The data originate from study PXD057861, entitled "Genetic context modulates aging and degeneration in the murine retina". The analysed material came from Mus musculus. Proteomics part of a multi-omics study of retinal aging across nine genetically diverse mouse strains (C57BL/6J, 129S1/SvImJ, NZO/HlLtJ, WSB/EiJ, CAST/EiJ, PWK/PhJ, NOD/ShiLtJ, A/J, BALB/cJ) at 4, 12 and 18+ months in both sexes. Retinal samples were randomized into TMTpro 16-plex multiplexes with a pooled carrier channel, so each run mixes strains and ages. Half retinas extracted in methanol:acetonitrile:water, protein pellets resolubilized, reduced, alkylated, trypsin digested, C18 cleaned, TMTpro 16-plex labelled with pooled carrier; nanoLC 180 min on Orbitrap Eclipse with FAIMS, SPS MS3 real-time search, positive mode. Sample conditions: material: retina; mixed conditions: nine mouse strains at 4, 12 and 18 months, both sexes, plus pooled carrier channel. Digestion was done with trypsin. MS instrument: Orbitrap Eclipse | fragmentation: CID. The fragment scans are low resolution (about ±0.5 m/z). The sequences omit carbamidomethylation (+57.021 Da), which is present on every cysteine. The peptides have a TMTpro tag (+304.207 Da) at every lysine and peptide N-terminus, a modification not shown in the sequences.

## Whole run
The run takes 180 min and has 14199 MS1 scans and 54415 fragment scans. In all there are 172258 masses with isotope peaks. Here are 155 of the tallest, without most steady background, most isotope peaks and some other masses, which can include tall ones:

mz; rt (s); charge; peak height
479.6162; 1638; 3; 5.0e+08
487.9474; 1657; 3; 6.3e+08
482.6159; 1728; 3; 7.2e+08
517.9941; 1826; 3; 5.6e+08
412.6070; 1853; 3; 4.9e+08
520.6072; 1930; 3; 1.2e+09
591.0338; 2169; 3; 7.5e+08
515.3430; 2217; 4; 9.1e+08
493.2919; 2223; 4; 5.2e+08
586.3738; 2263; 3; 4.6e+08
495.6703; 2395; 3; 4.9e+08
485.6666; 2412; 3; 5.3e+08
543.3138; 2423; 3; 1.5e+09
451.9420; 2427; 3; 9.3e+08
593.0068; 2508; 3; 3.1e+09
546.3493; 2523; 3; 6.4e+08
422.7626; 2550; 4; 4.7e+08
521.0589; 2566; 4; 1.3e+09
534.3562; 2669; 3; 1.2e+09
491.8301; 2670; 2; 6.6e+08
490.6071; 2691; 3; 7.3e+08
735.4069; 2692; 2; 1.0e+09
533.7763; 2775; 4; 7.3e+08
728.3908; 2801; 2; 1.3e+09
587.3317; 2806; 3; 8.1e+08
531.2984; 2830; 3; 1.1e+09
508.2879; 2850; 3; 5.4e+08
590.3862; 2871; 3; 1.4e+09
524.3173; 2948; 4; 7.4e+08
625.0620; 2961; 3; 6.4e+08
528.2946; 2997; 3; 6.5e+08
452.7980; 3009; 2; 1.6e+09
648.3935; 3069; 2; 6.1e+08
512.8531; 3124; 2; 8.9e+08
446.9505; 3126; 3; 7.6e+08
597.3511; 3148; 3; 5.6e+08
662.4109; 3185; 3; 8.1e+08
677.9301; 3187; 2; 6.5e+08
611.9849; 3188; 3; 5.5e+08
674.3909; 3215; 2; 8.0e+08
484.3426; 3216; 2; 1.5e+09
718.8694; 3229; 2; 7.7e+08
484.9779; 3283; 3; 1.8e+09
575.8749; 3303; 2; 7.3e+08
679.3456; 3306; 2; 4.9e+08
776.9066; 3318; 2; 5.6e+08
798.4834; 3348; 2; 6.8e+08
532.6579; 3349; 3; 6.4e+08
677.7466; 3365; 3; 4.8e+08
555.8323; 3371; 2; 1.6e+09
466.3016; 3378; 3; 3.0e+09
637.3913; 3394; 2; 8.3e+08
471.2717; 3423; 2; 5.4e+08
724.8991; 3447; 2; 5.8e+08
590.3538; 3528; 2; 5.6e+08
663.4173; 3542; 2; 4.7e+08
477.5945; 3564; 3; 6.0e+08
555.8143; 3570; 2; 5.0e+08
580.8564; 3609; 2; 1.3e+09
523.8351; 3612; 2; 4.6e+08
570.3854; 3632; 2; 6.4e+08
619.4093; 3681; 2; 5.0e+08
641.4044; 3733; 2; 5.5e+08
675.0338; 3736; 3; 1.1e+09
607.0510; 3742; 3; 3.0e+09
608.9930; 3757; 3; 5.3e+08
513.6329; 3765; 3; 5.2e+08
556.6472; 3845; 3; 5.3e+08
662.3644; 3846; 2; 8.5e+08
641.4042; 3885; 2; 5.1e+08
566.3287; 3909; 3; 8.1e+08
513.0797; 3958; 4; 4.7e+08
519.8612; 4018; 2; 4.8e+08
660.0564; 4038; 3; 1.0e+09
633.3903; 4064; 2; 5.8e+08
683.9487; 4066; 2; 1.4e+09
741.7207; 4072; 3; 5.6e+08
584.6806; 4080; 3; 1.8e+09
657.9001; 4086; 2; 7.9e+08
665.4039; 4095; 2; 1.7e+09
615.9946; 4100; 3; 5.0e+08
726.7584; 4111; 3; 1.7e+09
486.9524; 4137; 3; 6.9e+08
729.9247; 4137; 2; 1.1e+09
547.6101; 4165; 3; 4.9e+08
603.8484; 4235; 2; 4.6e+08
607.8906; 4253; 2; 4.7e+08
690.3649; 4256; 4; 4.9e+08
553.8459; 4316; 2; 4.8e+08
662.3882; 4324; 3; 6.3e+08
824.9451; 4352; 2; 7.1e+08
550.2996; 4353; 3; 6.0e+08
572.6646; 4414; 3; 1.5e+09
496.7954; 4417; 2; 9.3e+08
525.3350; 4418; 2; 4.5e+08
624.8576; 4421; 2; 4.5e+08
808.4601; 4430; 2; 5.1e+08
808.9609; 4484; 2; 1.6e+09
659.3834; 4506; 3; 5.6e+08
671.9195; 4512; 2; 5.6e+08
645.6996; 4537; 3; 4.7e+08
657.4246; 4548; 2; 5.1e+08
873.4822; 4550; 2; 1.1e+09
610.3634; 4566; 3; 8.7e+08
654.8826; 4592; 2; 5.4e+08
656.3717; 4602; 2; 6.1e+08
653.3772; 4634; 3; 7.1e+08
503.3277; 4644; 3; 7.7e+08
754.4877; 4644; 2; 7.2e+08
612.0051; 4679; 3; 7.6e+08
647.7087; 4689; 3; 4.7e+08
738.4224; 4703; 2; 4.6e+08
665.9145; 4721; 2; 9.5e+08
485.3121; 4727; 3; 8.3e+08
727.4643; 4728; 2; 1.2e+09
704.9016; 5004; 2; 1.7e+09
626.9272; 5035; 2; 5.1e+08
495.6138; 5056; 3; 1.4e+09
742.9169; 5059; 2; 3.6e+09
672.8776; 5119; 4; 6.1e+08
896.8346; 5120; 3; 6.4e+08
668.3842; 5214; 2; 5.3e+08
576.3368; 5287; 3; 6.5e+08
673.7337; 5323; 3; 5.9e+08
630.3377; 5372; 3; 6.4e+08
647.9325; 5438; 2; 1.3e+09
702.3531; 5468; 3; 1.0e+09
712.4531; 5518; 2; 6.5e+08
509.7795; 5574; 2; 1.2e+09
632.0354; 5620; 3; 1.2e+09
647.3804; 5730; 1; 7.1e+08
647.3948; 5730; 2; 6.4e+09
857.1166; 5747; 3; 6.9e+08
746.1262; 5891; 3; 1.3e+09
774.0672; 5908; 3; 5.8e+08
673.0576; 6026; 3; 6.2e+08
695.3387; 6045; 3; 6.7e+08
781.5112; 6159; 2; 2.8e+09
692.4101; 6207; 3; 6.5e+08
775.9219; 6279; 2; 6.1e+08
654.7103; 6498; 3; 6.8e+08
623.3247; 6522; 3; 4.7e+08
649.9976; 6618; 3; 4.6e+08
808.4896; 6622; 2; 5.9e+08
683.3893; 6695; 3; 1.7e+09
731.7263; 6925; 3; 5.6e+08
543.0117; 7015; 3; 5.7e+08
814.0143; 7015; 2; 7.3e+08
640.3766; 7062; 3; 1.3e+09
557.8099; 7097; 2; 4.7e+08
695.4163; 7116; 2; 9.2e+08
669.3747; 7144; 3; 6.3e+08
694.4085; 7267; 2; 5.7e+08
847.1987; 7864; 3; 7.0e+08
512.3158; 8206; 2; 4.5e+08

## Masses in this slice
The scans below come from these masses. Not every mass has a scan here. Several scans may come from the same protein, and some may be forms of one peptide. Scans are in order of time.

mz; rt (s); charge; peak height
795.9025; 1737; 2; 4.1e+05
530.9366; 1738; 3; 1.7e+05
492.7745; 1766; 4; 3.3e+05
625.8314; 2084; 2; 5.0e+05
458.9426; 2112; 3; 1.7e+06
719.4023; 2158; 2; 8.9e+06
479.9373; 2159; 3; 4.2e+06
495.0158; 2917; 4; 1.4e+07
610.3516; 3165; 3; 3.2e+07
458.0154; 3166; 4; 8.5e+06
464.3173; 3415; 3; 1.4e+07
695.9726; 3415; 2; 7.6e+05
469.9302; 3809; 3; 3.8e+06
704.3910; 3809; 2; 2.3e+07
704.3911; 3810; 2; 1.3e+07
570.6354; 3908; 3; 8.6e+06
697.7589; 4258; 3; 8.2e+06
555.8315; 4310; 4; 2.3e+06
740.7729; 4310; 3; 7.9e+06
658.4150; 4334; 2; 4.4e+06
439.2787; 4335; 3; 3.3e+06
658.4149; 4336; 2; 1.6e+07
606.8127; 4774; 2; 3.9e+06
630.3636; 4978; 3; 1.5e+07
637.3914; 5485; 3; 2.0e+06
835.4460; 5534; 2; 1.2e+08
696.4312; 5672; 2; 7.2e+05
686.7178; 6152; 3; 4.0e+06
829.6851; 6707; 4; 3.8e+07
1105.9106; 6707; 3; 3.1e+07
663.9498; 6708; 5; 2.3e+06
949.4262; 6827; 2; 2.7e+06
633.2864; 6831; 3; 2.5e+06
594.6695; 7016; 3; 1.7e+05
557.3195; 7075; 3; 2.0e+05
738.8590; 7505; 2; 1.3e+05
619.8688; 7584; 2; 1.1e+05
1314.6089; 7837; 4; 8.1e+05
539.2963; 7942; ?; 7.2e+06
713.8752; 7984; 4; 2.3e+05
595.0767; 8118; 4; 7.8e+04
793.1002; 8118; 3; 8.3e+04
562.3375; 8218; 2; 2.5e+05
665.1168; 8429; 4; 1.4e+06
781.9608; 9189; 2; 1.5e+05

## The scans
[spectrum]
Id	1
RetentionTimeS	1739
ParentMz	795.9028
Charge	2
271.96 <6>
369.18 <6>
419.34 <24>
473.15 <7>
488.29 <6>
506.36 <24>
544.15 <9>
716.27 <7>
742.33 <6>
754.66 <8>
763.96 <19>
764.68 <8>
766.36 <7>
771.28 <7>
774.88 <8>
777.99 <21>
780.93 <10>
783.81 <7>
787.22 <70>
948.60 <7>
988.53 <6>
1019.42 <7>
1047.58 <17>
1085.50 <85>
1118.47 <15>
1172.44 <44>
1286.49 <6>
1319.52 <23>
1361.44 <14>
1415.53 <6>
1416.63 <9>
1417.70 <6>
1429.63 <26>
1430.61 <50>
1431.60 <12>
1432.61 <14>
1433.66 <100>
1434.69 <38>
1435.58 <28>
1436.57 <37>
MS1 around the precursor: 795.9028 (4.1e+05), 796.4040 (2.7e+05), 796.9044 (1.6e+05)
First choice: NSPGCQVASNPR 0.99
Source protein: 5'-3' exoribonuclease 2 (Xrn2, Q9DBR1)
Fragment matches:
- y2, 271.96
- y3-NH3, 369.18
- b1, 419.34
- y4, 473.15
- b2-H2O, 488.29
- b2, 506.36
- y5, 544.15
- y7, 771.28
- parent-H2O 2+, 787.22
- b6, 948.60
- y9, 988.53
- a7, 1019.42
- b7, 1047.58
- y10, 1085.50
- b8, 1118.47
- y11, 1172.44
- b10, 1319.52
- b11, 1416.63
- b11 M+1, 1417.70

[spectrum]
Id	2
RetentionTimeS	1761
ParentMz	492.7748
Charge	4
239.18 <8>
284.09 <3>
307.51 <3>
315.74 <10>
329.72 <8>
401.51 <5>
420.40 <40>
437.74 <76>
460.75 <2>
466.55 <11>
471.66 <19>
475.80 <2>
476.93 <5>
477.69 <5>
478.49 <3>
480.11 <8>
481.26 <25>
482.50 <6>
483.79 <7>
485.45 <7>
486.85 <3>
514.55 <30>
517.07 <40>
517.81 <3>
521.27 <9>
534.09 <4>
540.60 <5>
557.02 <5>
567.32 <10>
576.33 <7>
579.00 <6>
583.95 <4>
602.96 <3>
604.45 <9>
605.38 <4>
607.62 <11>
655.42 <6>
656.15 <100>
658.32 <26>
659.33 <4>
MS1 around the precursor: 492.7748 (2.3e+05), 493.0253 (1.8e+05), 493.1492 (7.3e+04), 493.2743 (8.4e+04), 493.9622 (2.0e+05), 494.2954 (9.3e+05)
First choice: DTHPGEPEKPPR 0.99
Source protein: Myelin expression factor 2 (Myef2, Q8C854)
Fragment matches:
- b1, 420.40
- y9 3+, 437.74
- b6 2+, 471.66
- y6 2+, 514.55
- y11 3+, 517.07
- b2, 521.27
- y7 2+, 579.00
- y8 2+, 607.62
- y9 2+, 656.15
- b3, 658.32
- b3 M+1, 659.33

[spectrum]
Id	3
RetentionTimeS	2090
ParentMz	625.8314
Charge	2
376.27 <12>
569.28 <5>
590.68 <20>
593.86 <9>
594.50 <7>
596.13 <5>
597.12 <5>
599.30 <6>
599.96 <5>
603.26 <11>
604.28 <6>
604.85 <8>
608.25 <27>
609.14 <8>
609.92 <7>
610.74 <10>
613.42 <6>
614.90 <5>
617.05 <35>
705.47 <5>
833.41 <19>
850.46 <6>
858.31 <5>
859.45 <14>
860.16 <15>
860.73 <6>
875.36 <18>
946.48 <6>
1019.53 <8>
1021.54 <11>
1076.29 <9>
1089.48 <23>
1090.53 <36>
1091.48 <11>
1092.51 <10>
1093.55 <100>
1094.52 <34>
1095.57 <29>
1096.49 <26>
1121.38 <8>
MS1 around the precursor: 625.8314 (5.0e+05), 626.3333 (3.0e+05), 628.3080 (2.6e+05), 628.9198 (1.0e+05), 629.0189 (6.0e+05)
First choice: AGSQGQWGR 0.90
Source protein: 7-dehydrocholesterol reductase (Dhcr7, O88455)
Fragment matches:
- b1, 376.27
- y5, 603.26
- parent-H2O 2+, 617.05
- b5, 705.47
- b6, 833.41
- y8-NH3, 858.31
- y8, 875.36
- b7, 1019.53

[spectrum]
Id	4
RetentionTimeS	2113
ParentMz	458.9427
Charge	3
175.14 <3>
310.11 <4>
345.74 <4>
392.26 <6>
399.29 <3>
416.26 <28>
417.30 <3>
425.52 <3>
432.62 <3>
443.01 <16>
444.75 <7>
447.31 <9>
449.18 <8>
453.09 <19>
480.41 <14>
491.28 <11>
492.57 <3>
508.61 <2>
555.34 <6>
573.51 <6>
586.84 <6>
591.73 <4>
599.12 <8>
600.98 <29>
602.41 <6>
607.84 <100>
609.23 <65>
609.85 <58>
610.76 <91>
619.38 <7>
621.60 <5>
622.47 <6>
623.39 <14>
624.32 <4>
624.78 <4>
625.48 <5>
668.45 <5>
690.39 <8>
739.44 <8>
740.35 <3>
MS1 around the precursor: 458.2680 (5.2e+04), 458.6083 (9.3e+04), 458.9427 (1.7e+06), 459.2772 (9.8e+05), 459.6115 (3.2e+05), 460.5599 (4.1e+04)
First choice: SVQALRPGSR 0.99
Source protein: Tenascin-R (Tnr, Q8BYI9)
Fragment matches:
- y1, 175.14
- b1, 392.26
- y4, 416.26
- y4 M+1, 417.30
- y8 2+, 443.01
- parent-H2O 3+, 453.09
- b6 2+, 480.41
- b2, 491.28
- y5-NH3, 555.34
- b9 2+, 600.98
- b3-NH3, 602.41
- b3, 619.38
- b4, 690.39
- y7-NH3, 739.44
- y7-NH3 M+1, 740.35

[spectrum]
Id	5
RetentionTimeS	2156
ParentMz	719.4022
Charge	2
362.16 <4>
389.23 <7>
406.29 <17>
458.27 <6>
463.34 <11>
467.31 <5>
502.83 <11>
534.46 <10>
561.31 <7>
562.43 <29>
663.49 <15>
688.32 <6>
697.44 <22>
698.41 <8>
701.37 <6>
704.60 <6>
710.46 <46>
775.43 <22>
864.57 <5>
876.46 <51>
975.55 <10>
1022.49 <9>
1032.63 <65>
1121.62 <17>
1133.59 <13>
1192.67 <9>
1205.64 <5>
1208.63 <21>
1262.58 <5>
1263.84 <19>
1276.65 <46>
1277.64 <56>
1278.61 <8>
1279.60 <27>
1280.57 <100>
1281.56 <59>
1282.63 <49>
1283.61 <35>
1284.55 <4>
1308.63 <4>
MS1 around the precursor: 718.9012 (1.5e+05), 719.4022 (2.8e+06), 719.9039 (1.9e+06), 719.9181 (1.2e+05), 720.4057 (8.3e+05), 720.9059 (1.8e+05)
First choice: TGVTGGSSAVAAR 0.99
Source protein: Regulator of G-protein signaling 9-binding protein (Rgs9bp, Q148R9)
Fragment matches:
- b1, 406.29
- b2, 463.34
- a3, 534.46
- b3, 562.43
- b4, 663.49
- y8-NH3, 701.37
- parent-H2O 2+, 710.46
- y9, 775.43
- b7, 864.57
- y10, 876.46
- y11, 975.55
- b9, 1022.49
- y12, 1032.63
- b10, 1121.62
- b11, 1192.67
- b12, 1263.84

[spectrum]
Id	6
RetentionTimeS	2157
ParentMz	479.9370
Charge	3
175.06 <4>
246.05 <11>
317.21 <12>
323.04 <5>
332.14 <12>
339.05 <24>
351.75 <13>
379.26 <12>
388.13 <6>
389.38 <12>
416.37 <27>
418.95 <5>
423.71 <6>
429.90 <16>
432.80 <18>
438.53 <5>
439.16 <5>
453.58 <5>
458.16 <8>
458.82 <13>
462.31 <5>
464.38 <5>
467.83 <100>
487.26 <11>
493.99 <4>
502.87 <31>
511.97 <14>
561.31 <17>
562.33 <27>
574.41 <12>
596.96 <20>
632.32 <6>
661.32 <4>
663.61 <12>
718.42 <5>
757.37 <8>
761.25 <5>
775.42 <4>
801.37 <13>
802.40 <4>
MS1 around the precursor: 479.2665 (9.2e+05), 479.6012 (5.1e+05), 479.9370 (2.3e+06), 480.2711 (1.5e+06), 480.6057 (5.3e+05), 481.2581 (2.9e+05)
The same neutral mass as scan 5, at another charge and at about the same time. The peaks in common include scan 5's b3, b4 and y9.
First choice: TGVTGGSSAVAAR 0.99
Source protein: Regulator of G-protein signaling 9-binding protein (Rgs9bp, Q148R9)
Fragment matches:
- y1, 175.06
- y2, 246.05
- y3, 317.21
- y9-H2O 2+, 379.26
- y9 2+, 388.13
- b6 2+, 389.38
- y4, 416.37
- b7-H2O 2+, 423.71
- y10-H2O 2+, 429.90
- b7 2+, 432.80
- y5, 487.26
- b9-H2O 2+, 502.87
- b9 2+, 511.97
- b10 2+, 561.31
- b3, 562.33
- y6, 574.41
- b11 2+, 596.96
- b12 2+, 632.32
- y7, 661.32
- b4, 663.61
- y8, 718.42
- y9-H2O, 757.37
- y9, 775.42

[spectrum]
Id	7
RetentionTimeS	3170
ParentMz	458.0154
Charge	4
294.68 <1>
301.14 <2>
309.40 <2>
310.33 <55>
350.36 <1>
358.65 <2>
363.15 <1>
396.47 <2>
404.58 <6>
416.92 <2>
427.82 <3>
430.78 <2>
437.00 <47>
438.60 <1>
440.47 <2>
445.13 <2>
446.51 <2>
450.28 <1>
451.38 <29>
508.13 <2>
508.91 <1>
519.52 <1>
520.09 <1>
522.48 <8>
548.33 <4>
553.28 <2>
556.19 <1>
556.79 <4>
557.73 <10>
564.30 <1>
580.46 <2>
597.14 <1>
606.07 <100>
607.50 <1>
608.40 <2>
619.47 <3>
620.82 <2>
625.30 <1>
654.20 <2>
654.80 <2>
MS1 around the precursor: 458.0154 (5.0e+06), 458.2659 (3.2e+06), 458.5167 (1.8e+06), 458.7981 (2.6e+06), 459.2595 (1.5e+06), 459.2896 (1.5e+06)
First choice: VHLAEPSGDPAK 0.99
Source protein: 14 kDa phosphohistidine phosphatase (Phpt1, Q9DAK9)
Fragment matches:
- y3 2+, 310.33
- b5 2+, 427.82
- y1, 451.38
- y2, 522.48
- b8 2+, 548.33
- b9 2+, 606.07
- y3, 619.47

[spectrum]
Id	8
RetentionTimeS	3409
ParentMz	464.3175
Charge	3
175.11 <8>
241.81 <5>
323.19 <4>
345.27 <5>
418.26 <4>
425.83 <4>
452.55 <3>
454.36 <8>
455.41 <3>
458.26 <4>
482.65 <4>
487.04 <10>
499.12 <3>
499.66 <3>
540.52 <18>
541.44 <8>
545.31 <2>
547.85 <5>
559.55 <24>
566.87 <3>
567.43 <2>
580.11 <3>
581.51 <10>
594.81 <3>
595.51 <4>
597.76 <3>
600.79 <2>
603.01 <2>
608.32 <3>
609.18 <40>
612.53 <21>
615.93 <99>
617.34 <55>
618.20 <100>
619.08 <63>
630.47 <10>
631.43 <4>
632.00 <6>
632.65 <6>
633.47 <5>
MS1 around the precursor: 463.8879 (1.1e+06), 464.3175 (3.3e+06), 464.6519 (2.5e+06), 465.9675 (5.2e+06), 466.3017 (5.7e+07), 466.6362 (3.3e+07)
First choice: LKGPLVR 0.90
Source protein: Uncharacterized protein KIAA0513 (Kiaa0513, Q8R0A7)
Fragment matches:
- y1, 175.11
- b1, 418.26
- b3 2+, 454.36
- b5 2+, 559.55
- b6 2+, 609.18

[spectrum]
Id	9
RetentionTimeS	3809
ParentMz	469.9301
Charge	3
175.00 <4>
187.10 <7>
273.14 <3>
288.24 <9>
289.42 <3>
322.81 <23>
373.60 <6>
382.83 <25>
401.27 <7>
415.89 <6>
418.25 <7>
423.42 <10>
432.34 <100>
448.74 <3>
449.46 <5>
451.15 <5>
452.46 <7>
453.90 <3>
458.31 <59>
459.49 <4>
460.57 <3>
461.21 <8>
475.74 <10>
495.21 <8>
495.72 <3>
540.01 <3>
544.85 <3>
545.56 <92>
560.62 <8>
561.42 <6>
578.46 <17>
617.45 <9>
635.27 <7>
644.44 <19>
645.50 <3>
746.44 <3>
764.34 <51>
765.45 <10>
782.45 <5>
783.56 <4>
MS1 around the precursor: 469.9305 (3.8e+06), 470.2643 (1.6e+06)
First choice: SGEGEVSGLLR 0.99
Source protein: Transcription intermediary factor 1-beta (Trim28, Q62318)
Fragment matches:
- y5 2+, 273.14
- y2, 288.24
- y6 2+, 322.81
- b5 2+, 382.83
- y3, 401.27
- y8 2+, 415.89
- b6-H2O 2+, 423.42
- b6 2+, 432.34
- b2, 449.46
- y4, 458.31
- y4 M+1, 459.49
- b7 2+, 475.74
- b8-H2O 2+, 495.21
- y5, 545.56
- b3, 578.46
- b10 2+ or b4-H2O, 617.45
- b4, 635.27
- y6, 644.44
- y6 M+1, 645.50
- b5-H2O, 746.44
- b5, 764.34
- b5 M+1, 765.45

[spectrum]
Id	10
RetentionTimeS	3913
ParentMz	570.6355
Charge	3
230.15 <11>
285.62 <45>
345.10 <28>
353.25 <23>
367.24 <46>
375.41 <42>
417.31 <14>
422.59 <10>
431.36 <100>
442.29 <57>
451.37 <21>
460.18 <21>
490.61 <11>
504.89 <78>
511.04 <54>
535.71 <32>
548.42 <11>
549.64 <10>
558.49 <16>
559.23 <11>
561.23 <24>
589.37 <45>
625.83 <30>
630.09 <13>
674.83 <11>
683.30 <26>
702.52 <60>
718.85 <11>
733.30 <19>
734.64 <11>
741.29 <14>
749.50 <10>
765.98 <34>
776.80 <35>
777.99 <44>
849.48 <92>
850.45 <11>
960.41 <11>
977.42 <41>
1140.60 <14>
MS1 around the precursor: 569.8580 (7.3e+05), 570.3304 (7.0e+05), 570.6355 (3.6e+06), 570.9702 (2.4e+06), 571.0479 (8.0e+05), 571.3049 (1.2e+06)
First choice: HQYQFLEDAVR 0.99
Source protein: Transcription intermediary factor 1-beta (Trim28, Q62318)
Fragment matches:
- b2 2+, 285.62
- y3, 345.10
- b3 2+, 367.24
- b4 2+, 431.36
- b1, 442.29
- y4, 460.18
- b5 2+, 504.89
- b6 2+, 561.23
- y5, 589.37
- b7 2+ or y10-H2O 2+, 625.83
- b8-NH3 2+ or b8-H2O 2+, 674.83
- b8 2+, 683.30
- y6, 702.52
- b9 2+, 718.85
- b3, 733.30
- y7, 849.48
- y7 M+1, 850.45
- y8-NH3, 960.41
- y8, 977.42
- y9, 1140.60

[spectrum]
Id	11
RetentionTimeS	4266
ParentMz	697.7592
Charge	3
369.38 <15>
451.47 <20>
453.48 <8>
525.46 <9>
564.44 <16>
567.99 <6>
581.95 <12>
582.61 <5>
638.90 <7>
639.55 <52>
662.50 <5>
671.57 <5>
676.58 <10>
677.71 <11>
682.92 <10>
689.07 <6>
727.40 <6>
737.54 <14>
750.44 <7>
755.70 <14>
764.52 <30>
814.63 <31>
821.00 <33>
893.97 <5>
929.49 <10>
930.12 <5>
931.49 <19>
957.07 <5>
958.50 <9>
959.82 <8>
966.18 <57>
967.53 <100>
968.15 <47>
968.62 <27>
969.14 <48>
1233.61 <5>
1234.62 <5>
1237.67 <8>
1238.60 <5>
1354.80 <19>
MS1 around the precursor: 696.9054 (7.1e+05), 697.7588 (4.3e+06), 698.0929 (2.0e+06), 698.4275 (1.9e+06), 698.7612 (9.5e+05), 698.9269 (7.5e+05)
First choice: KPAGSIDSYLK 0.99
Source protein: Uncharacterized protein KIAA0513 (Kiaa0513, Q8R0A7)
Fragment matches:
- b1 2+, 369.38
- y1, 451.47
- b3 2+, 453.48
- b5 2+, 525.46
- y2, 564.44
- b6 2+, 581.95
- b7 2+, 639.55
- y10 2+, 677.71
- b8 2+, 682.92
- y3, 727.40
- b1, 737.54
- b9-H2O 2+, 755.70
- b9 2+, 764.52
- y4, 814.63
- b10 2+, 821.00
- y5, 929.49
- y10, 1354.80

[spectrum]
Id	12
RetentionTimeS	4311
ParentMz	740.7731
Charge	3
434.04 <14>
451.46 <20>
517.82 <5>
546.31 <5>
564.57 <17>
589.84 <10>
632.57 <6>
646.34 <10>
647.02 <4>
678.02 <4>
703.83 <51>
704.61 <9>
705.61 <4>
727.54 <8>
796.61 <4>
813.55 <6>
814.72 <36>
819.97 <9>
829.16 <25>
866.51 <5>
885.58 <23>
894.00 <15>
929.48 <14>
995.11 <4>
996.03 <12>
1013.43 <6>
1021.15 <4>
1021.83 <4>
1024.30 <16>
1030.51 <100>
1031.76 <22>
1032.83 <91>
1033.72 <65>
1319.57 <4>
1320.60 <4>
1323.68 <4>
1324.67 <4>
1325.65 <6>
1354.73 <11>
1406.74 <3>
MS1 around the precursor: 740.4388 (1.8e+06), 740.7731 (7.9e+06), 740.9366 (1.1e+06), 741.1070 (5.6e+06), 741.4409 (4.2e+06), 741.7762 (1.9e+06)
Relative to scan 11, this peptide measures about 129.04 Da heavier. Shared peaks include scan 11's y1, y2, y3, y4, y5, y10 and y10 2+. Moved by the same mass, divided by the ion's charge: that scan's b1 to 866.51 (b2 here), b1 2+ to 434.04 (b2 2+ here), b3 2+ to 517.82 (b4 2+ here), b5 2+ to 589.84 (b6 2+ here), b6 2+ to 646.34 (b7 2+ here).
First choice: EKPAGSIDSYLK 0.99
Source protein: Uncharacterized protein KIAA0513 (Kiaa0513, Q8R0A7)
Fragment matches:
- b2 2+, 434.04
- y1, 451.46
- b4 2+, 517.82
- y2, 564.57
- b6 2+, 589.84
- b7 2+, 646.34
- y10 2+, 678.02
- b8 2+, 703.83
- y3, 727.54
- y4-H2O, 796.61
- y4, 814.72
- b10-H2O 2+, 819.97
- b10 2+, 829.16
- b2, 866.51
- y11 2+, 894.00
- y5, 929.48
- y10, 1354.73
- b8, 1406.74

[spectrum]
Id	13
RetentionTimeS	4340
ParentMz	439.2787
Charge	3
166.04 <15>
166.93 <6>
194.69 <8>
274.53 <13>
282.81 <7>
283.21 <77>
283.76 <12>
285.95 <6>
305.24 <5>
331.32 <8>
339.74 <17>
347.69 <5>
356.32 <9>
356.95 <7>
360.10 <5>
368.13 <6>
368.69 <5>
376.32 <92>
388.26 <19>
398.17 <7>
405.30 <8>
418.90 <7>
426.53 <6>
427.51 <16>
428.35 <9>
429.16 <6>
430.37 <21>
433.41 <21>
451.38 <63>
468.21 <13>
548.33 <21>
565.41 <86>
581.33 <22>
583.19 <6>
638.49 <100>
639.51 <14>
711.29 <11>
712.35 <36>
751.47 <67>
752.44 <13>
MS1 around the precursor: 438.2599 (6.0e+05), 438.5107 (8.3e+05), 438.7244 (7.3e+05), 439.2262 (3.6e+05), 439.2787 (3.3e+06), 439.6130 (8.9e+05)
First choice: GGYGLLK 0.90
Source protein: Phospholipid-transporting ATPase (Atp8b4, F2Z411)
Fragment matches:
- y2 2+, 282.81
- y1, 451.38

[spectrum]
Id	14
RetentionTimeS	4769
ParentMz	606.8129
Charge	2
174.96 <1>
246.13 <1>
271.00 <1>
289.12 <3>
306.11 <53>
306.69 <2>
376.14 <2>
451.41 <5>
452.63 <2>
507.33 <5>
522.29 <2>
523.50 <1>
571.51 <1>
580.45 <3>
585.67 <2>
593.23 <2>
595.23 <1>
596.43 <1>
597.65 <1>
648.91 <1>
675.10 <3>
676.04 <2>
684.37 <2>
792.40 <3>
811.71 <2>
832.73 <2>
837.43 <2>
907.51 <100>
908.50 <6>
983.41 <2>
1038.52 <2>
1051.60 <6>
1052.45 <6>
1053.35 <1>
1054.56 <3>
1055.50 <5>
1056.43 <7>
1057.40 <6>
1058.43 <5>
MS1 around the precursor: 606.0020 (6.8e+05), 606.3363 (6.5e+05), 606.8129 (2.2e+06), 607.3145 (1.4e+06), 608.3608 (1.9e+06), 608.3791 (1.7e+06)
First choice: AMVWDMR 0.95
Source protein: Guanine nucleotide-binding protein subunit beta-5 (Gnb5, P62881)
Fragment matches:
- y2-NH3, 289.12
- y2, 306.11
- b2, 507.33
- b4, 792.40
- b5, 907.51
- b5 M+1, 908.50
- b6, 1038.52

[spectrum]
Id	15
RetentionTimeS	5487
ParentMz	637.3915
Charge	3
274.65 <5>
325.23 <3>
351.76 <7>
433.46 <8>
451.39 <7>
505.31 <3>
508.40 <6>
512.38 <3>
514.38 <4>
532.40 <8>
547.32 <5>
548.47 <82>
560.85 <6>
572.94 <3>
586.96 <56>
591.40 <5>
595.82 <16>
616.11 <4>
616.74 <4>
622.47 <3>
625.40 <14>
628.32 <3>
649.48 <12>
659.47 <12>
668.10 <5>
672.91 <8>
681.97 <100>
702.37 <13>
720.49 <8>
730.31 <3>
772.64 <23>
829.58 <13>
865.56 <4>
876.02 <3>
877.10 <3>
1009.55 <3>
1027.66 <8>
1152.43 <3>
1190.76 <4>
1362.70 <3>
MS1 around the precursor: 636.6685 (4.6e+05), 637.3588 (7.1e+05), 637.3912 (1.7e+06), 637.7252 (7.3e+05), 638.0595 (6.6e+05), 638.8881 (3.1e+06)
First choice: QLLLGPTYATPK 0.99
Source protein: Trifunctional enzyme subunit beta, mitochondrial (Hadhb, Q99JY0)
Fragment matches:
- y2 2+, 274.65
- y3 2+, 325.23
- y1, 451.39
- b7 2+, 514.38
- y7-H2O 2+, 532.40
- y2, 548.47
- y8-H2O 2+, 560.85
- b8-H2O 2+, 586.96
- b8 2+, 595.82
- b9-H2O 2+, 622.47
- y3, 649.48
- b3, 659.47
- b10-H2O 2+, 672.91
- b10 2+, 681.97
- y4-H2O, 702.37
- y4, 720.49
- b4, 772.64
- b5, 829.58
- y5-H2O, 865.56
- b7, 1027.66
- b8, 1190.76
- b10, 1362.70

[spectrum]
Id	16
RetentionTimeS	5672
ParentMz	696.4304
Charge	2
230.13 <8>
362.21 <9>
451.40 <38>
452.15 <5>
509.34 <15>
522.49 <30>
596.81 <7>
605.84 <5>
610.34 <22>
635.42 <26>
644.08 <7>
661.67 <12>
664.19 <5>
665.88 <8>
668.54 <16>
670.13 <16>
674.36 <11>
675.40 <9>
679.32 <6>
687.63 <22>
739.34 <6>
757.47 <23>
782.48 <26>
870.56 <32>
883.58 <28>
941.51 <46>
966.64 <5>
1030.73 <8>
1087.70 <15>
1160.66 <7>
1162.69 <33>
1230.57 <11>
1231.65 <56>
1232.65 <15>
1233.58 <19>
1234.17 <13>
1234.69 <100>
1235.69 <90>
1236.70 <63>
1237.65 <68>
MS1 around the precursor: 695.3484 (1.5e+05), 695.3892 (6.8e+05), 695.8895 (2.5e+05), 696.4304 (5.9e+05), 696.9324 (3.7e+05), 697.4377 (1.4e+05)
First choice: GFTFLAK 0.99
Source protein: Ubiquitin-like modifier-activating enzyme ATG7 (Atg7, Q9D906)
Fragment matches:
- b1, 362.21
- y1, 451.40
- b2, 509.34
- y2, 522.49
- b3, 610.34
- y3, 635.42
- parent-H2O 2+, 687.63
- b4-H2O, 739.34
- b4, 757.47
- y4, 782.48
- b5, 870.56
- y5, 883.58
- b6, 941.51
- y6, 1030.73

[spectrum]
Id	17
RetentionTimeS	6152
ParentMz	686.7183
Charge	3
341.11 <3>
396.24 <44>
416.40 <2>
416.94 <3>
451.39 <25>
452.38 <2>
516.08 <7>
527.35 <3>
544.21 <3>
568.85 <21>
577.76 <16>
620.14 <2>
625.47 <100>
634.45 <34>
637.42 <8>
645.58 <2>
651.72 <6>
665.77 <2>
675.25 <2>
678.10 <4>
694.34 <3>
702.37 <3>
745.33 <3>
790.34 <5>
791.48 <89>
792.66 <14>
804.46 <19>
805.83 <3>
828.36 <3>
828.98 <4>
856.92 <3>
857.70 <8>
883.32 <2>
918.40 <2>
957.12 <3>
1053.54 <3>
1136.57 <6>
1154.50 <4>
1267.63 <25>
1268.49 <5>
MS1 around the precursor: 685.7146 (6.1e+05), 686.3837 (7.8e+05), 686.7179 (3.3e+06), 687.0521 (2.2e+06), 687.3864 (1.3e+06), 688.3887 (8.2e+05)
First choice: VEVEYETLPGWK 0.98
Source protein: Adenylosuccinate synthetase isozyme 1 (Adss1, P28650)
Fragment matches:
- y4 2+, 396.24
- y1, 451.39
- y1 M+1, 452.38
- b6 2+, 527.35
- b7-H2O 2+, 568.85
- b7 2+, 577.76
- b8-H2O 2+, 625.47
- b8 2+, 634.45
- y2, 637.42
- y3, 694.34
- b10-H2O 2+, 702.37
- y4, 791.48
- y4 M+1, 792.66
- b11 2+, 804.46
- b6, 1053.54
- b7-H2O, 1136.57
- b7, 1154.50
- b8, 1267.63
- b8 M+1, 1268.49

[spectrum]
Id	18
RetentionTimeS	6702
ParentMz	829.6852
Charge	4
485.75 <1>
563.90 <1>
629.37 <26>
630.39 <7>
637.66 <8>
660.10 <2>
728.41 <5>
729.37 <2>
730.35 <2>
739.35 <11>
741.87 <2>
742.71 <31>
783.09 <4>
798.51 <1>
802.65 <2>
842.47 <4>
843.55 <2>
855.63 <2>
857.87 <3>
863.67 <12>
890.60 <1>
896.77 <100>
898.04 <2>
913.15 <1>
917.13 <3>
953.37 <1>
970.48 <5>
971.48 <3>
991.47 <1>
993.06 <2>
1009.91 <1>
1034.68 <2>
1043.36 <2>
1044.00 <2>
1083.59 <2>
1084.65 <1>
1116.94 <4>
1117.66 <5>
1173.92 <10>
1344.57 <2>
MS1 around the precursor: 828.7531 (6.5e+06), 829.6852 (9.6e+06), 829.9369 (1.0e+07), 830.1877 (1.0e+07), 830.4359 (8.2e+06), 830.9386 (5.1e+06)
First choice: EKPYFPIPEDCTFIQNVPLEDR 0.99
Source protein: Heterogeneous nuclear ribonucleoprotein U (Hnrnpu, Q8VEK3)
Fragment matches:
- y5, 629.37
- y5 M+1, 630.39
- b5 2+, 637.66
- y6, 728.41
- y6 M+1, 729.37
- b7 2+, 742.71
- y7, 842.47
- y7 M+1, 843.55
- y15 2+, 917.13
- y8, 970.48
- y8 M+1, 971.48
- b11 2+, 993.06
- b12-H2O 2+, 1034.68
- y9, 1083.59
- y9 M+1, 1084.65
- b14 2+, 1173.92

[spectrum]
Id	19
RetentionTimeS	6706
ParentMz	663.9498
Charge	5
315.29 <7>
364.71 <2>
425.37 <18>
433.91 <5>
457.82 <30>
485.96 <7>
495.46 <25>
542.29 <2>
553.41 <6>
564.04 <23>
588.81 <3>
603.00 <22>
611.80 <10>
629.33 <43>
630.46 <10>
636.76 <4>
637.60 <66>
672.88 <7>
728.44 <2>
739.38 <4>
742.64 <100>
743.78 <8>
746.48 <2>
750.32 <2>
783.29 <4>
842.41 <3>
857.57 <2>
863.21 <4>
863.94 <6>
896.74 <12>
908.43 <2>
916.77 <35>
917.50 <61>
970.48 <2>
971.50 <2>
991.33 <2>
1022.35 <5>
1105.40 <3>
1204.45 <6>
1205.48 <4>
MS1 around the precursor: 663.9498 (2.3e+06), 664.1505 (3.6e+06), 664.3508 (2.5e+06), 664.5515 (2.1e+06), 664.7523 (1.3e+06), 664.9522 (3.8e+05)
The same neutral mass as scan 18, at another charge and at about the same time. The peaks in common include that scan's b5 2+, b7 2+, y5, y6, y7, y8 and y15 2+.
First choice: EKPYFPIPEDCTFIQNVPLEDR 0.90
Source protein: Heterogeneous nuclear ribonucleoprotein U (Hnrnpu, Q8VEK3)
Fragment matches:
- y5 2+, 315.29
- b2 2+, 433.91
- y8 2+, 485.96
- y9 2+, 542.29
- b4 2+, 564.04
- y5, 629.33
- y5 M+1, 630.46
- b5 2+, 637.60
- y6, 728.44
- b7 2+, 742.64
- y7, 842.41
- y15 2+, 916.77
- y8, 970.48

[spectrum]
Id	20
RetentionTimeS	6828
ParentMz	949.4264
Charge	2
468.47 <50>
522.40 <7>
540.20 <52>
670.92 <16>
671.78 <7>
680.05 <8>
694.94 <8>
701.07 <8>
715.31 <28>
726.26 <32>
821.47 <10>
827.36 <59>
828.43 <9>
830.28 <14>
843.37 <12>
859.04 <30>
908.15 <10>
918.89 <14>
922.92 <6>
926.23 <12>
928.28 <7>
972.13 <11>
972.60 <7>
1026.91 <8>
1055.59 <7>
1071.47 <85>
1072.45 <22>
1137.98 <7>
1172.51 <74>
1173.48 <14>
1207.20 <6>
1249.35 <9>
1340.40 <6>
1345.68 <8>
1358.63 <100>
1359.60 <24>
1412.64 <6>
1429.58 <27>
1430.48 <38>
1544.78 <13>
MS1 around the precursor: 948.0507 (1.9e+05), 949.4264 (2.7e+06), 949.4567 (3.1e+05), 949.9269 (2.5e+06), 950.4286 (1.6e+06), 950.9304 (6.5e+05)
First choice: YPDYEVTWADDGY 0.99
Source protein: 14 kDa phosphohistidine phosphatase (Phpt1, Q9DAK9)
Fragment matches:
- b1, 468.47
- y5, 540.20
- y6, 726.26
- y7, 827.36
- y7 M+1, 828.43
- b4, 843.37
- y8, 926.23
- b5, 972.13
- y9, 1055.59
- b6, 1071.47
- b6 M+1, 1072.45
- b7, 1172.51
- b7 M+1, 1173.48
- b8-H2O, 1340.40
- b8, 1358.63
- b8 M+1, 1359.60
- b9, 1429.58
- y12, 1430.48
- b10, 1544.78

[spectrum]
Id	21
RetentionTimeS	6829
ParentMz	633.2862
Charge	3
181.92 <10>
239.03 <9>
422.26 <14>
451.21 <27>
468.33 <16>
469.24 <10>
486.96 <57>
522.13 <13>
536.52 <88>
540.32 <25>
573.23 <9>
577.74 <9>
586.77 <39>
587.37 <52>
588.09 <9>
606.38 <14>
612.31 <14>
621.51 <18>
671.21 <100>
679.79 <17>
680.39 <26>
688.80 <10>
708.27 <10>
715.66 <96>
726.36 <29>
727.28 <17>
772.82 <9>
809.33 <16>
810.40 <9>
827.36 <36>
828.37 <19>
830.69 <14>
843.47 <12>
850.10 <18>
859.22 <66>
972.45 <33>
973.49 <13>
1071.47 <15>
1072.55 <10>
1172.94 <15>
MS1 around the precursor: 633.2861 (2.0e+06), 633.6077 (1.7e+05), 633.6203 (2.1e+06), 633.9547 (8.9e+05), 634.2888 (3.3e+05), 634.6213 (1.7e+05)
The same neutral mass as scan 20, at another charge and at about the same time. Shared peaks include scan 20's b1, b4, b5, b6, y5, y6 and y7.
First choice: YPDYEVTWADDGY 0.99
Source protein: 14 kDa phosphohistidine phosphatase (Phpt1, Q9DAK9)
Fragment matches:
- y2, 239.03
- b4 2+, 422.26
- y4-H2O, 451.21
- b1, 468.33
- y4, 469.24
- b5 2+, 486.96
- y5-H2O, 522.13
- b6 2+, 536.52
- y5, 540.32
- b7-H2O 2+, 577.74
- b7 2+, 586.77
- b8-H2O 2+, 671.21
- b8 2+, 679.79
- b3, 680.39
- y6-H2O, 708.27
- b9 2+, 715.66
- y6, 726.36
- y6 M+1, 727.28
- b10 2+, 772.82
- y7-H2O, 809.33
- y7-H2O M+1, 810.40
- y7, 827.36
- y7 M+1, 828.37
- b11 2+, 830.69
- b4, 843.47
- b12-H2O 2+, 850.10
- b12 2+, 859.22
- b5, 972.45
- b5 M+1, 973.49
- b6, 1071.47
- b6 M+1, 1072.55

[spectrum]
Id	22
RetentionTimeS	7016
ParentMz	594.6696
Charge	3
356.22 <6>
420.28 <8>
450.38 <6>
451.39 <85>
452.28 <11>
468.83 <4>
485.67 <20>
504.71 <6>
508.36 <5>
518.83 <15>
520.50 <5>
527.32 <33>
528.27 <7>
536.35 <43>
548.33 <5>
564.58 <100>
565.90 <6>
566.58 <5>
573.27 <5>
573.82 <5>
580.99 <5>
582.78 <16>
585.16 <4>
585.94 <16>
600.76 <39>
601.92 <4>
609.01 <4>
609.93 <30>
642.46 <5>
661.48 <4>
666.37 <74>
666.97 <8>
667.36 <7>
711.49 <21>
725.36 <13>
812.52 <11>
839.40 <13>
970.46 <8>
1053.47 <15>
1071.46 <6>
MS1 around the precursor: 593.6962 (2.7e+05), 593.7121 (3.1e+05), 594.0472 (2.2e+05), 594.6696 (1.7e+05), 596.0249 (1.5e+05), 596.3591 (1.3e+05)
First choice: FLCNMTFLK 0.99
Source protein: Transformation/transcription domain-associated protein (Trrap, A0A1D5RLL4)
Fragment matches:
- y3 2+, 356.22
- b4 2+, 420.28
- y1, 451.39
- b5 2+, 485.67
- b6-H2O 2+, 527.32
- b6 2+, 536.35
- y2, 564.58
- b7 2+, 609.93
- y3, 711.49
- b3, 725.36
- y4, 812.52
- b4, 839.40
- b5, 970.46
- b6-H2O, 1053.47
- b6, 1071.46

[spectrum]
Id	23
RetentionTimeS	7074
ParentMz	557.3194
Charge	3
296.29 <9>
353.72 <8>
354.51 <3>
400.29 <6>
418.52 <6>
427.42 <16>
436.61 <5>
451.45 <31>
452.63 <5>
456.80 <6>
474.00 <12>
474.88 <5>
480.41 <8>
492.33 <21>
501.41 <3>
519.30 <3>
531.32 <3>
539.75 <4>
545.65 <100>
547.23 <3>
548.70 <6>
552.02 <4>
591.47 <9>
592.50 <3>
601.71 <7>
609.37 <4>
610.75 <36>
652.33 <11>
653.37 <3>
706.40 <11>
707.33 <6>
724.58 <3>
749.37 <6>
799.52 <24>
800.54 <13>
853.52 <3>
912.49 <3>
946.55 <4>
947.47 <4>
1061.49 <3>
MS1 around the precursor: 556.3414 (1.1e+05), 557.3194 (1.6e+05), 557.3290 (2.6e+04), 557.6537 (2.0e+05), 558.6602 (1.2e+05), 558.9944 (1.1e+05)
First choice: LSFFFDGTK 0.99
Source protein: NFATC2-interacting protein (Nfatc2ip, O09130)
Fragment matches:
- b4 2+, 400.29
- b1, 418.52
- y5-H2O 2+, 427.42
- y5 2+, 436.61
- y1, 451.45
- y1 M+1, 452.63
- b5 2+, 474.00
- b6 2+, 531.32
- y3-H2O, 591.47
- y3, 609.37
- b8 2+, 610.75
- b3, 652.33
- b3 M+1, 653.37
- y4-H2O, 706.40
- y4-H2O M+1, 707.33
- y4, 724.58
- b4, 799.52
- b4 M+1, 800.54
- y5-H2O, 853.52
- b5, 946.55
- b6, 1061.49

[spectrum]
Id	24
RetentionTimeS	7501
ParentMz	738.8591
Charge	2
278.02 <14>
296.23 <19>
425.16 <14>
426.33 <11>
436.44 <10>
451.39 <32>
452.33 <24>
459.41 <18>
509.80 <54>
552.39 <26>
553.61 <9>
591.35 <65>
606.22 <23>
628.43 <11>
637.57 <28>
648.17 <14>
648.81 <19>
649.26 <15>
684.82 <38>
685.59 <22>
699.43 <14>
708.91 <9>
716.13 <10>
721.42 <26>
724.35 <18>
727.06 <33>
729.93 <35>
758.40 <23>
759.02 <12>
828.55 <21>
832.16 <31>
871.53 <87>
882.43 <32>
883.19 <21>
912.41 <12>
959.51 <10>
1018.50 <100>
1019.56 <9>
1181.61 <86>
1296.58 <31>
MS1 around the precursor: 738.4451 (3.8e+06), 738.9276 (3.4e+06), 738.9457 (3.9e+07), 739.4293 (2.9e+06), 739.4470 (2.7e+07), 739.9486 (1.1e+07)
First choice: FTGNFFYNY 0.99
Source protein: 7-dehydrocholesterol reductase (Dhcr7, O88455)
Fragment matches:
- y2-H2O, 278.02
- y2, 296.23
- y3, 459.41
- y4, 606.22
- b4, 724.35
- parent-H2O 2+, 729.93
- b5, 871.53
- b6, 1018.50
- b6 M+1, 1019.56
- b7, 1181.61

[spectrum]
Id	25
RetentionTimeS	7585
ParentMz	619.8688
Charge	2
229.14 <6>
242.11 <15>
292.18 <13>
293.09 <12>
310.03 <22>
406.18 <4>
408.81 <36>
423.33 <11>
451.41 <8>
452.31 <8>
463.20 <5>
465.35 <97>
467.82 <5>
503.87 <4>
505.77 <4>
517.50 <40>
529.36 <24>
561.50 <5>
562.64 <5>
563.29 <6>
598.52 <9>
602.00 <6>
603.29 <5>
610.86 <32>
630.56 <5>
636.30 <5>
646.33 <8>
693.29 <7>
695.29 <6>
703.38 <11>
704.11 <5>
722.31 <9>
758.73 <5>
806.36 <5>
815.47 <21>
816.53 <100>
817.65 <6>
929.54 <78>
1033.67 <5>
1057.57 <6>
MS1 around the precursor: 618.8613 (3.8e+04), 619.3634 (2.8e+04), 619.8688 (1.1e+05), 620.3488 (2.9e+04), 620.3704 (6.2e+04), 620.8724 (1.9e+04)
First choice: LVEGLLQY 0.99
Source protein: Aspartate--tRNA ligase, mitochondrial (Dars2, Q8BIP0)
Fragment matches:
- y2-H2O, 292.18
- y2, 310.03
- y3-NH3, 406.18
- y3, 423.33
- b2, 517.50
- parent-H2O 2+, 610.86
- b3, 646.33
- b4, 703.38
- y6, 722.31
- b5, 816.53
- b5 M+1, 817.65
- b6, 929.54
- b7, 1057.57

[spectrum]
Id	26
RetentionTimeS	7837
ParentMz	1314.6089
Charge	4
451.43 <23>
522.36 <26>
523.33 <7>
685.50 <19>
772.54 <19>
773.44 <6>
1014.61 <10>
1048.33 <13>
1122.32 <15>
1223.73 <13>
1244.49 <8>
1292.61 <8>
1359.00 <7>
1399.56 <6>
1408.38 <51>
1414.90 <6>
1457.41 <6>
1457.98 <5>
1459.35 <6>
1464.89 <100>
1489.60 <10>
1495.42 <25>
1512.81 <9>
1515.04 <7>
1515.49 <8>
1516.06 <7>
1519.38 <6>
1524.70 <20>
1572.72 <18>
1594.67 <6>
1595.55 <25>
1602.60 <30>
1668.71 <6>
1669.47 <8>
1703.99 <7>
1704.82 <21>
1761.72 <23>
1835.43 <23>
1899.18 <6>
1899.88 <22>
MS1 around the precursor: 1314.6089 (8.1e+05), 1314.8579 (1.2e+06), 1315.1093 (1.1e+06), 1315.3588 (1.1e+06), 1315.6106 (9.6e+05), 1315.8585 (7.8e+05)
First choice: TCNCETEDYGEKFDENDVITCFANFETDEVELSYAK 0.90
Source protein: Heterogeneous nuclear ribonucleoprotein U (Hnrnpu, Q8VEK3)
Fragment matches:
- y1, 451.43
- y2, 522.36
- y2 M+1, 523.33
- y3, 685.50
- y4, 772.54
- y4 M+1, 773.44
- y6, 1014.61
- b13 2+, 1122.32
- b15 2+, 1244.49
- b17 2+, 1359.00
- b18 2+, 1408.38
- b19 2+, 1464.89
- b20 2+, 1515.49
- b21 2+, 1595.55
- b22 2+, 1668.71
- b24 2+, 1761.72

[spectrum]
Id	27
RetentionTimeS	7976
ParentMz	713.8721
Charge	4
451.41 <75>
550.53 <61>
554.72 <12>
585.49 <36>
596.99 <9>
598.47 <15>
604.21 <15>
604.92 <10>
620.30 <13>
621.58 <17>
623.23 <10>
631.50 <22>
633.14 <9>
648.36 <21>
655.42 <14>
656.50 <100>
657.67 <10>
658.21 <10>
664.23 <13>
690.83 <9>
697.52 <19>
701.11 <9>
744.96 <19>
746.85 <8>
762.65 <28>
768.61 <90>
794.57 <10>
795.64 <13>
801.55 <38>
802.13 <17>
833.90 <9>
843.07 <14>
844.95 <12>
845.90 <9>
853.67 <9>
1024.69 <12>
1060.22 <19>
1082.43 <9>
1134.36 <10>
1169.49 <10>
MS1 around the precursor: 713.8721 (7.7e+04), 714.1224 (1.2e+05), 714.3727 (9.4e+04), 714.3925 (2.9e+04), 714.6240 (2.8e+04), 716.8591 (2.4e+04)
First choice: WESPYDSPDQDLFYAIAVK 0.90
Source protein: Sortilin-related receptor (Sorl1, O88307)
Fragment matches:
- y1, 451.41
- y2, 550.53
- b7 2+, 585.49
- b2, 620.30
- y3, 621.58
- b14 2+, 1024.69
- b15 2+, 1060.22
- b6, 1082.43
- b7, 1169.49

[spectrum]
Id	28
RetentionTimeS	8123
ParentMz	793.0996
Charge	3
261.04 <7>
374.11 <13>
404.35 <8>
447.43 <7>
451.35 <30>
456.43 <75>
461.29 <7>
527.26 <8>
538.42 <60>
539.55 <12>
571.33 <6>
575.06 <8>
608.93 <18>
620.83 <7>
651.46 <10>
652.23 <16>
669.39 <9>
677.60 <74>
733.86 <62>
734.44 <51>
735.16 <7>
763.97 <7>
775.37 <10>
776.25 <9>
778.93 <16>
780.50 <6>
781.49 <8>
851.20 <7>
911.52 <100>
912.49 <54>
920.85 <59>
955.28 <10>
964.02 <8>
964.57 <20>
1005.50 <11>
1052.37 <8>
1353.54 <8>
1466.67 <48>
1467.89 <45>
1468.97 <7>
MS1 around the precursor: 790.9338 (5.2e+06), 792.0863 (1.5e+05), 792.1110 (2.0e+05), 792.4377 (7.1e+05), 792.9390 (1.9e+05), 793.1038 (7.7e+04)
First choice: VFNLNCWDIPYLSK 0.99
Source protein: Sphingomyelin phosphodiesterase 2 (Smpd2, O70572)
Fragment matches:
- b1, 404.35
- y1, 451.35
- y5 2+, 456.43
- y2, 538.42
- y2 M+1, 539.55
- y3, 651.46
- b8 2+, 677.60
- b9 2+, 733.86
- y5, 911.52
- y5 M+1, 912.49
- b12 2+, 920.85
- b13-H2O 2+, 955.28
- b13 2+, 964.02
- b8, 1353.54
- b9, 1466.67

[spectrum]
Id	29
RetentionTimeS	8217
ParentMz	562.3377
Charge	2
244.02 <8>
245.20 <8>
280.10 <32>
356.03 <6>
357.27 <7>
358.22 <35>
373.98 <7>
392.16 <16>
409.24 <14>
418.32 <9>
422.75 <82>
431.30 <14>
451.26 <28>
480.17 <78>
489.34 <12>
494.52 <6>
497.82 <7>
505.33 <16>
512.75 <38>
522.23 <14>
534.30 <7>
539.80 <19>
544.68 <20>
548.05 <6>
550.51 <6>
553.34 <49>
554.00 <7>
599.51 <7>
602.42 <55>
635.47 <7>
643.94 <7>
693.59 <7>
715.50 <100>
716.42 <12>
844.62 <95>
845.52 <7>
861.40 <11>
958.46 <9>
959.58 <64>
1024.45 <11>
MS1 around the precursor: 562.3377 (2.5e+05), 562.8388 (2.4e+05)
First choice: LALLENF 0.99
Source protein: Beta-catenin-like protein 1 (Ctnnbl1, Q9CWL8)
Fragment matches:
- y2, 280.10
- y3-NH3, 392.16
- y3, 409.24
- b1, 418.32
- b2, 489.34
- y4-NH3, 505.33
- y4, 522.23
- parent-H2O 2+, 553.34
- b3, 602.42
- y5, 635.47
- b4, 715.50
- b4 M+1, 716.42
- b5, 844.62
- b5 M+1, 845.52
- b6, 958.46

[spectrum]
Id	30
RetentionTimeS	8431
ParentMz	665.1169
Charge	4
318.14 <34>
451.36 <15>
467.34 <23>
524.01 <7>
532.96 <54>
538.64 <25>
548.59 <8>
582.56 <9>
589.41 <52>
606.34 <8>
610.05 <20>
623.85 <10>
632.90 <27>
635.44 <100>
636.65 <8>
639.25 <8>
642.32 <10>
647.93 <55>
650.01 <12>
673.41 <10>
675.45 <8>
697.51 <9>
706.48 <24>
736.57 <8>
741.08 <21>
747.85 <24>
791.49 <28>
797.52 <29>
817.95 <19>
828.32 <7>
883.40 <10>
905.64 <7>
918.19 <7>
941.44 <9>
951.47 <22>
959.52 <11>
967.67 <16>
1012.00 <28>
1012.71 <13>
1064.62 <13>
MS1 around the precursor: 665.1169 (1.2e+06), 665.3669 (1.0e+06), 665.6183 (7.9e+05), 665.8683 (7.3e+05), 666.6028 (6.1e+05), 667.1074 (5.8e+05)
First choice: DSWNSGIISVMSALSVAPSK 0.99
Source protein: MICOS complex subunit MIC13 (Micos13, Q8R404)
Fragment matches:
- y3 2+, 318.14
- y1, 451.36
- b7 2+, 532.96
- y9 2+, 582.56
- b8 2+, 589.41
- b9 2+, 632.90
- y3, 635.44
- y10 2+, 647.93
- b10-H2O 2+, 673.41
- b3-H2O, 675.45
- y11 2+, 697.51
- y4, 706.48
- y12 2+, 741.08
- b11 2+, 747.85
- b12 2+, 791.49
- y13 2+, 797.52
- b13-H2O 2+, 817.95
- b14 2+, 883.40
- b15-H2O 2+, 918.19
- b6, 951.47
- b16-H2O 2+, 967.67
- b17 2+, 1012.00
- b7, 1064.62

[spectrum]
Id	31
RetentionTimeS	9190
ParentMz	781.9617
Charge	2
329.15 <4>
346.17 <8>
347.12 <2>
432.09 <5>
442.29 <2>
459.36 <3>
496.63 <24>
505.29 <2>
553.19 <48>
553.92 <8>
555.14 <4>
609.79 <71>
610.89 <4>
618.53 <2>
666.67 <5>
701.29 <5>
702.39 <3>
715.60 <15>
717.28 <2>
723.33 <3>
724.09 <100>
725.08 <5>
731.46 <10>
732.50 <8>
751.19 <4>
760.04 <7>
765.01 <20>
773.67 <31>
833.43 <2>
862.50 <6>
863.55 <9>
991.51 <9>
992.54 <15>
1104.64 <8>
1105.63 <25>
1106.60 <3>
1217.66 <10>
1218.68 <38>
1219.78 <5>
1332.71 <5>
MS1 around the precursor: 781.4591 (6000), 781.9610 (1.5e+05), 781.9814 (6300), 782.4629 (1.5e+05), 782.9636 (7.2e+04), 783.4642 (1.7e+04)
First choice: no confident match

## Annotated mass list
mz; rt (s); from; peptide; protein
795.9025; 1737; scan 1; NSPGCQVASNPR; Xrn2
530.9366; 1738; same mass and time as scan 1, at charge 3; NSPGCQVASNPR; Xrn2
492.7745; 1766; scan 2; DTHPGEPEKPPR; Myef2
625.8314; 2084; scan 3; AGSQGQWGR; Dhcr7
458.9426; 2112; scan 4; SVQALRPGSR; Tnr
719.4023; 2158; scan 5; TGVTGGSSAVAAR; Rgs9bp
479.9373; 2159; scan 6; TGVTGGSSAVAAR; Rgs9bp
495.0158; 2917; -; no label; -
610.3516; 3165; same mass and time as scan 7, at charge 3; VHLAEPSGDPAK; Phpt1
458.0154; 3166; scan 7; VHLAEPSGDPAK; Phpt1
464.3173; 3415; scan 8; LKGPLVR; Kiaa0513
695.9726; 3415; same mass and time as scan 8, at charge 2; LKGPLVR; Kiaa0513
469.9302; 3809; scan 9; SGEGEVSGLLR; Trim28
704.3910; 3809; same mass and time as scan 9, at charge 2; SGEGEVSGLLR; Trim28
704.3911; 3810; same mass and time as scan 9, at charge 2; SGEGEVSGLLR; Trim28
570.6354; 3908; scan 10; HQYQFLEDAVR; Trim28
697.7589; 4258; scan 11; KPAGSIDSYLK; Kiaa0513
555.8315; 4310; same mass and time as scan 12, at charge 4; EKPAGSIDSYLK; Kiaa0513
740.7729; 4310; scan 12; EKPAGSIDSYLK; Kiaa0513
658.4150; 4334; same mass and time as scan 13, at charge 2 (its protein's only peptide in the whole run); GGYGLLK; Atp8b4 (rests on one peptide)
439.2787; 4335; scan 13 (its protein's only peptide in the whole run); GGYGLLK; Atp8b4 (rests on one peptide)
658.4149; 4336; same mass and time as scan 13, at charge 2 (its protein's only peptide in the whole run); GGYGLLK; Atp8b4 (rests on one peptide)
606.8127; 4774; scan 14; AMVWDMR; Gnb5
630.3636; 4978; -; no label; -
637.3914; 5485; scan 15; QLLLGPTYATPK; Hadhb
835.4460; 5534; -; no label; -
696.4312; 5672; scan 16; GFTFLAK; Atg7
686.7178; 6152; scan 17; VEVEYETLPGWK; Adss1
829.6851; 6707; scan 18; EKPYFPIPEDCTFIQNVPLEDR; Hnrnpu
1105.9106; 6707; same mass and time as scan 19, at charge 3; EKPYFPIPEDCTFIQNVPLEDR; Hnrnpu
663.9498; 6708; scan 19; EKPYFPIPEDCTFIQNVPLEDR; Hnrnpu
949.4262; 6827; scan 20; YPDYEVTWADDGY; Phpt1
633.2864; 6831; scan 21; YPDYEVTWADDGY; Phpt1
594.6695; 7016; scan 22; FLCNMTFLK; Trrap
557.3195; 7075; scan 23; LSFFFDGTK; Nfatc2ip
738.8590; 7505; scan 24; FTGNFFYNY; Dhcr7
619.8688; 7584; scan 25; LVEGLLQY; Dars2
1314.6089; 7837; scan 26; TCNCETEDYGEKFDENDVITCFANFETDEVELSYAK; Hnrnpu
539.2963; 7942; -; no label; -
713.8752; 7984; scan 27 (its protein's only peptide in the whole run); WESPYDSPDQDLFYAIAVK; Sorl1 (rests on one peptide)
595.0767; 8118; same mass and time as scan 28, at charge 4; VFNLNCWDIPYLSK; Smpd2
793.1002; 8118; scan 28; VFNLNCWDIPYLSK; Smpd2
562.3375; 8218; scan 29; LALLENF; Ctnnbl1
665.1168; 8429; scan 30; DSWNSGIISVMSALSVAPSK; Micos13
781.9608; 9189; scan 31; no label; -

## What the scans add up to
- Scans 3 and 24: 2 peptides of 7-dehydrocholesterol reductase (Dhcr7, O88455). These scans cover residues 19-27 and 207-215 of its 471 residues.
- Scans 7, 20 and 21: 2 peptides of 14 kDa phosphohistidine phosphatase (Phpt1, Q9DAK9). These scans cover residues 26-37 and 112-124 of its 124 residues.
- Scans 8, 11 and 12: 3 peptides of Uncharacterized protein KIAA0513 (Kiaa0513, Q8R0A7). These scans cover residues 203-214 and 248-254 of its 407 residues.
- Scans 9 and 10: 2 peptides of Transcription intermediary factor 1-beta (Trim28, Q62318). These scans cover residues 241-251 and 473-483 of its 834 residues.
- Scans 18, 19 and 26: 2 peptides of Heterogeneous nuclear ribonucleoprotein U (Hnrnpu, Q8VEK3). These scans cover residues 364-399 and 439-460 of its 800 residues.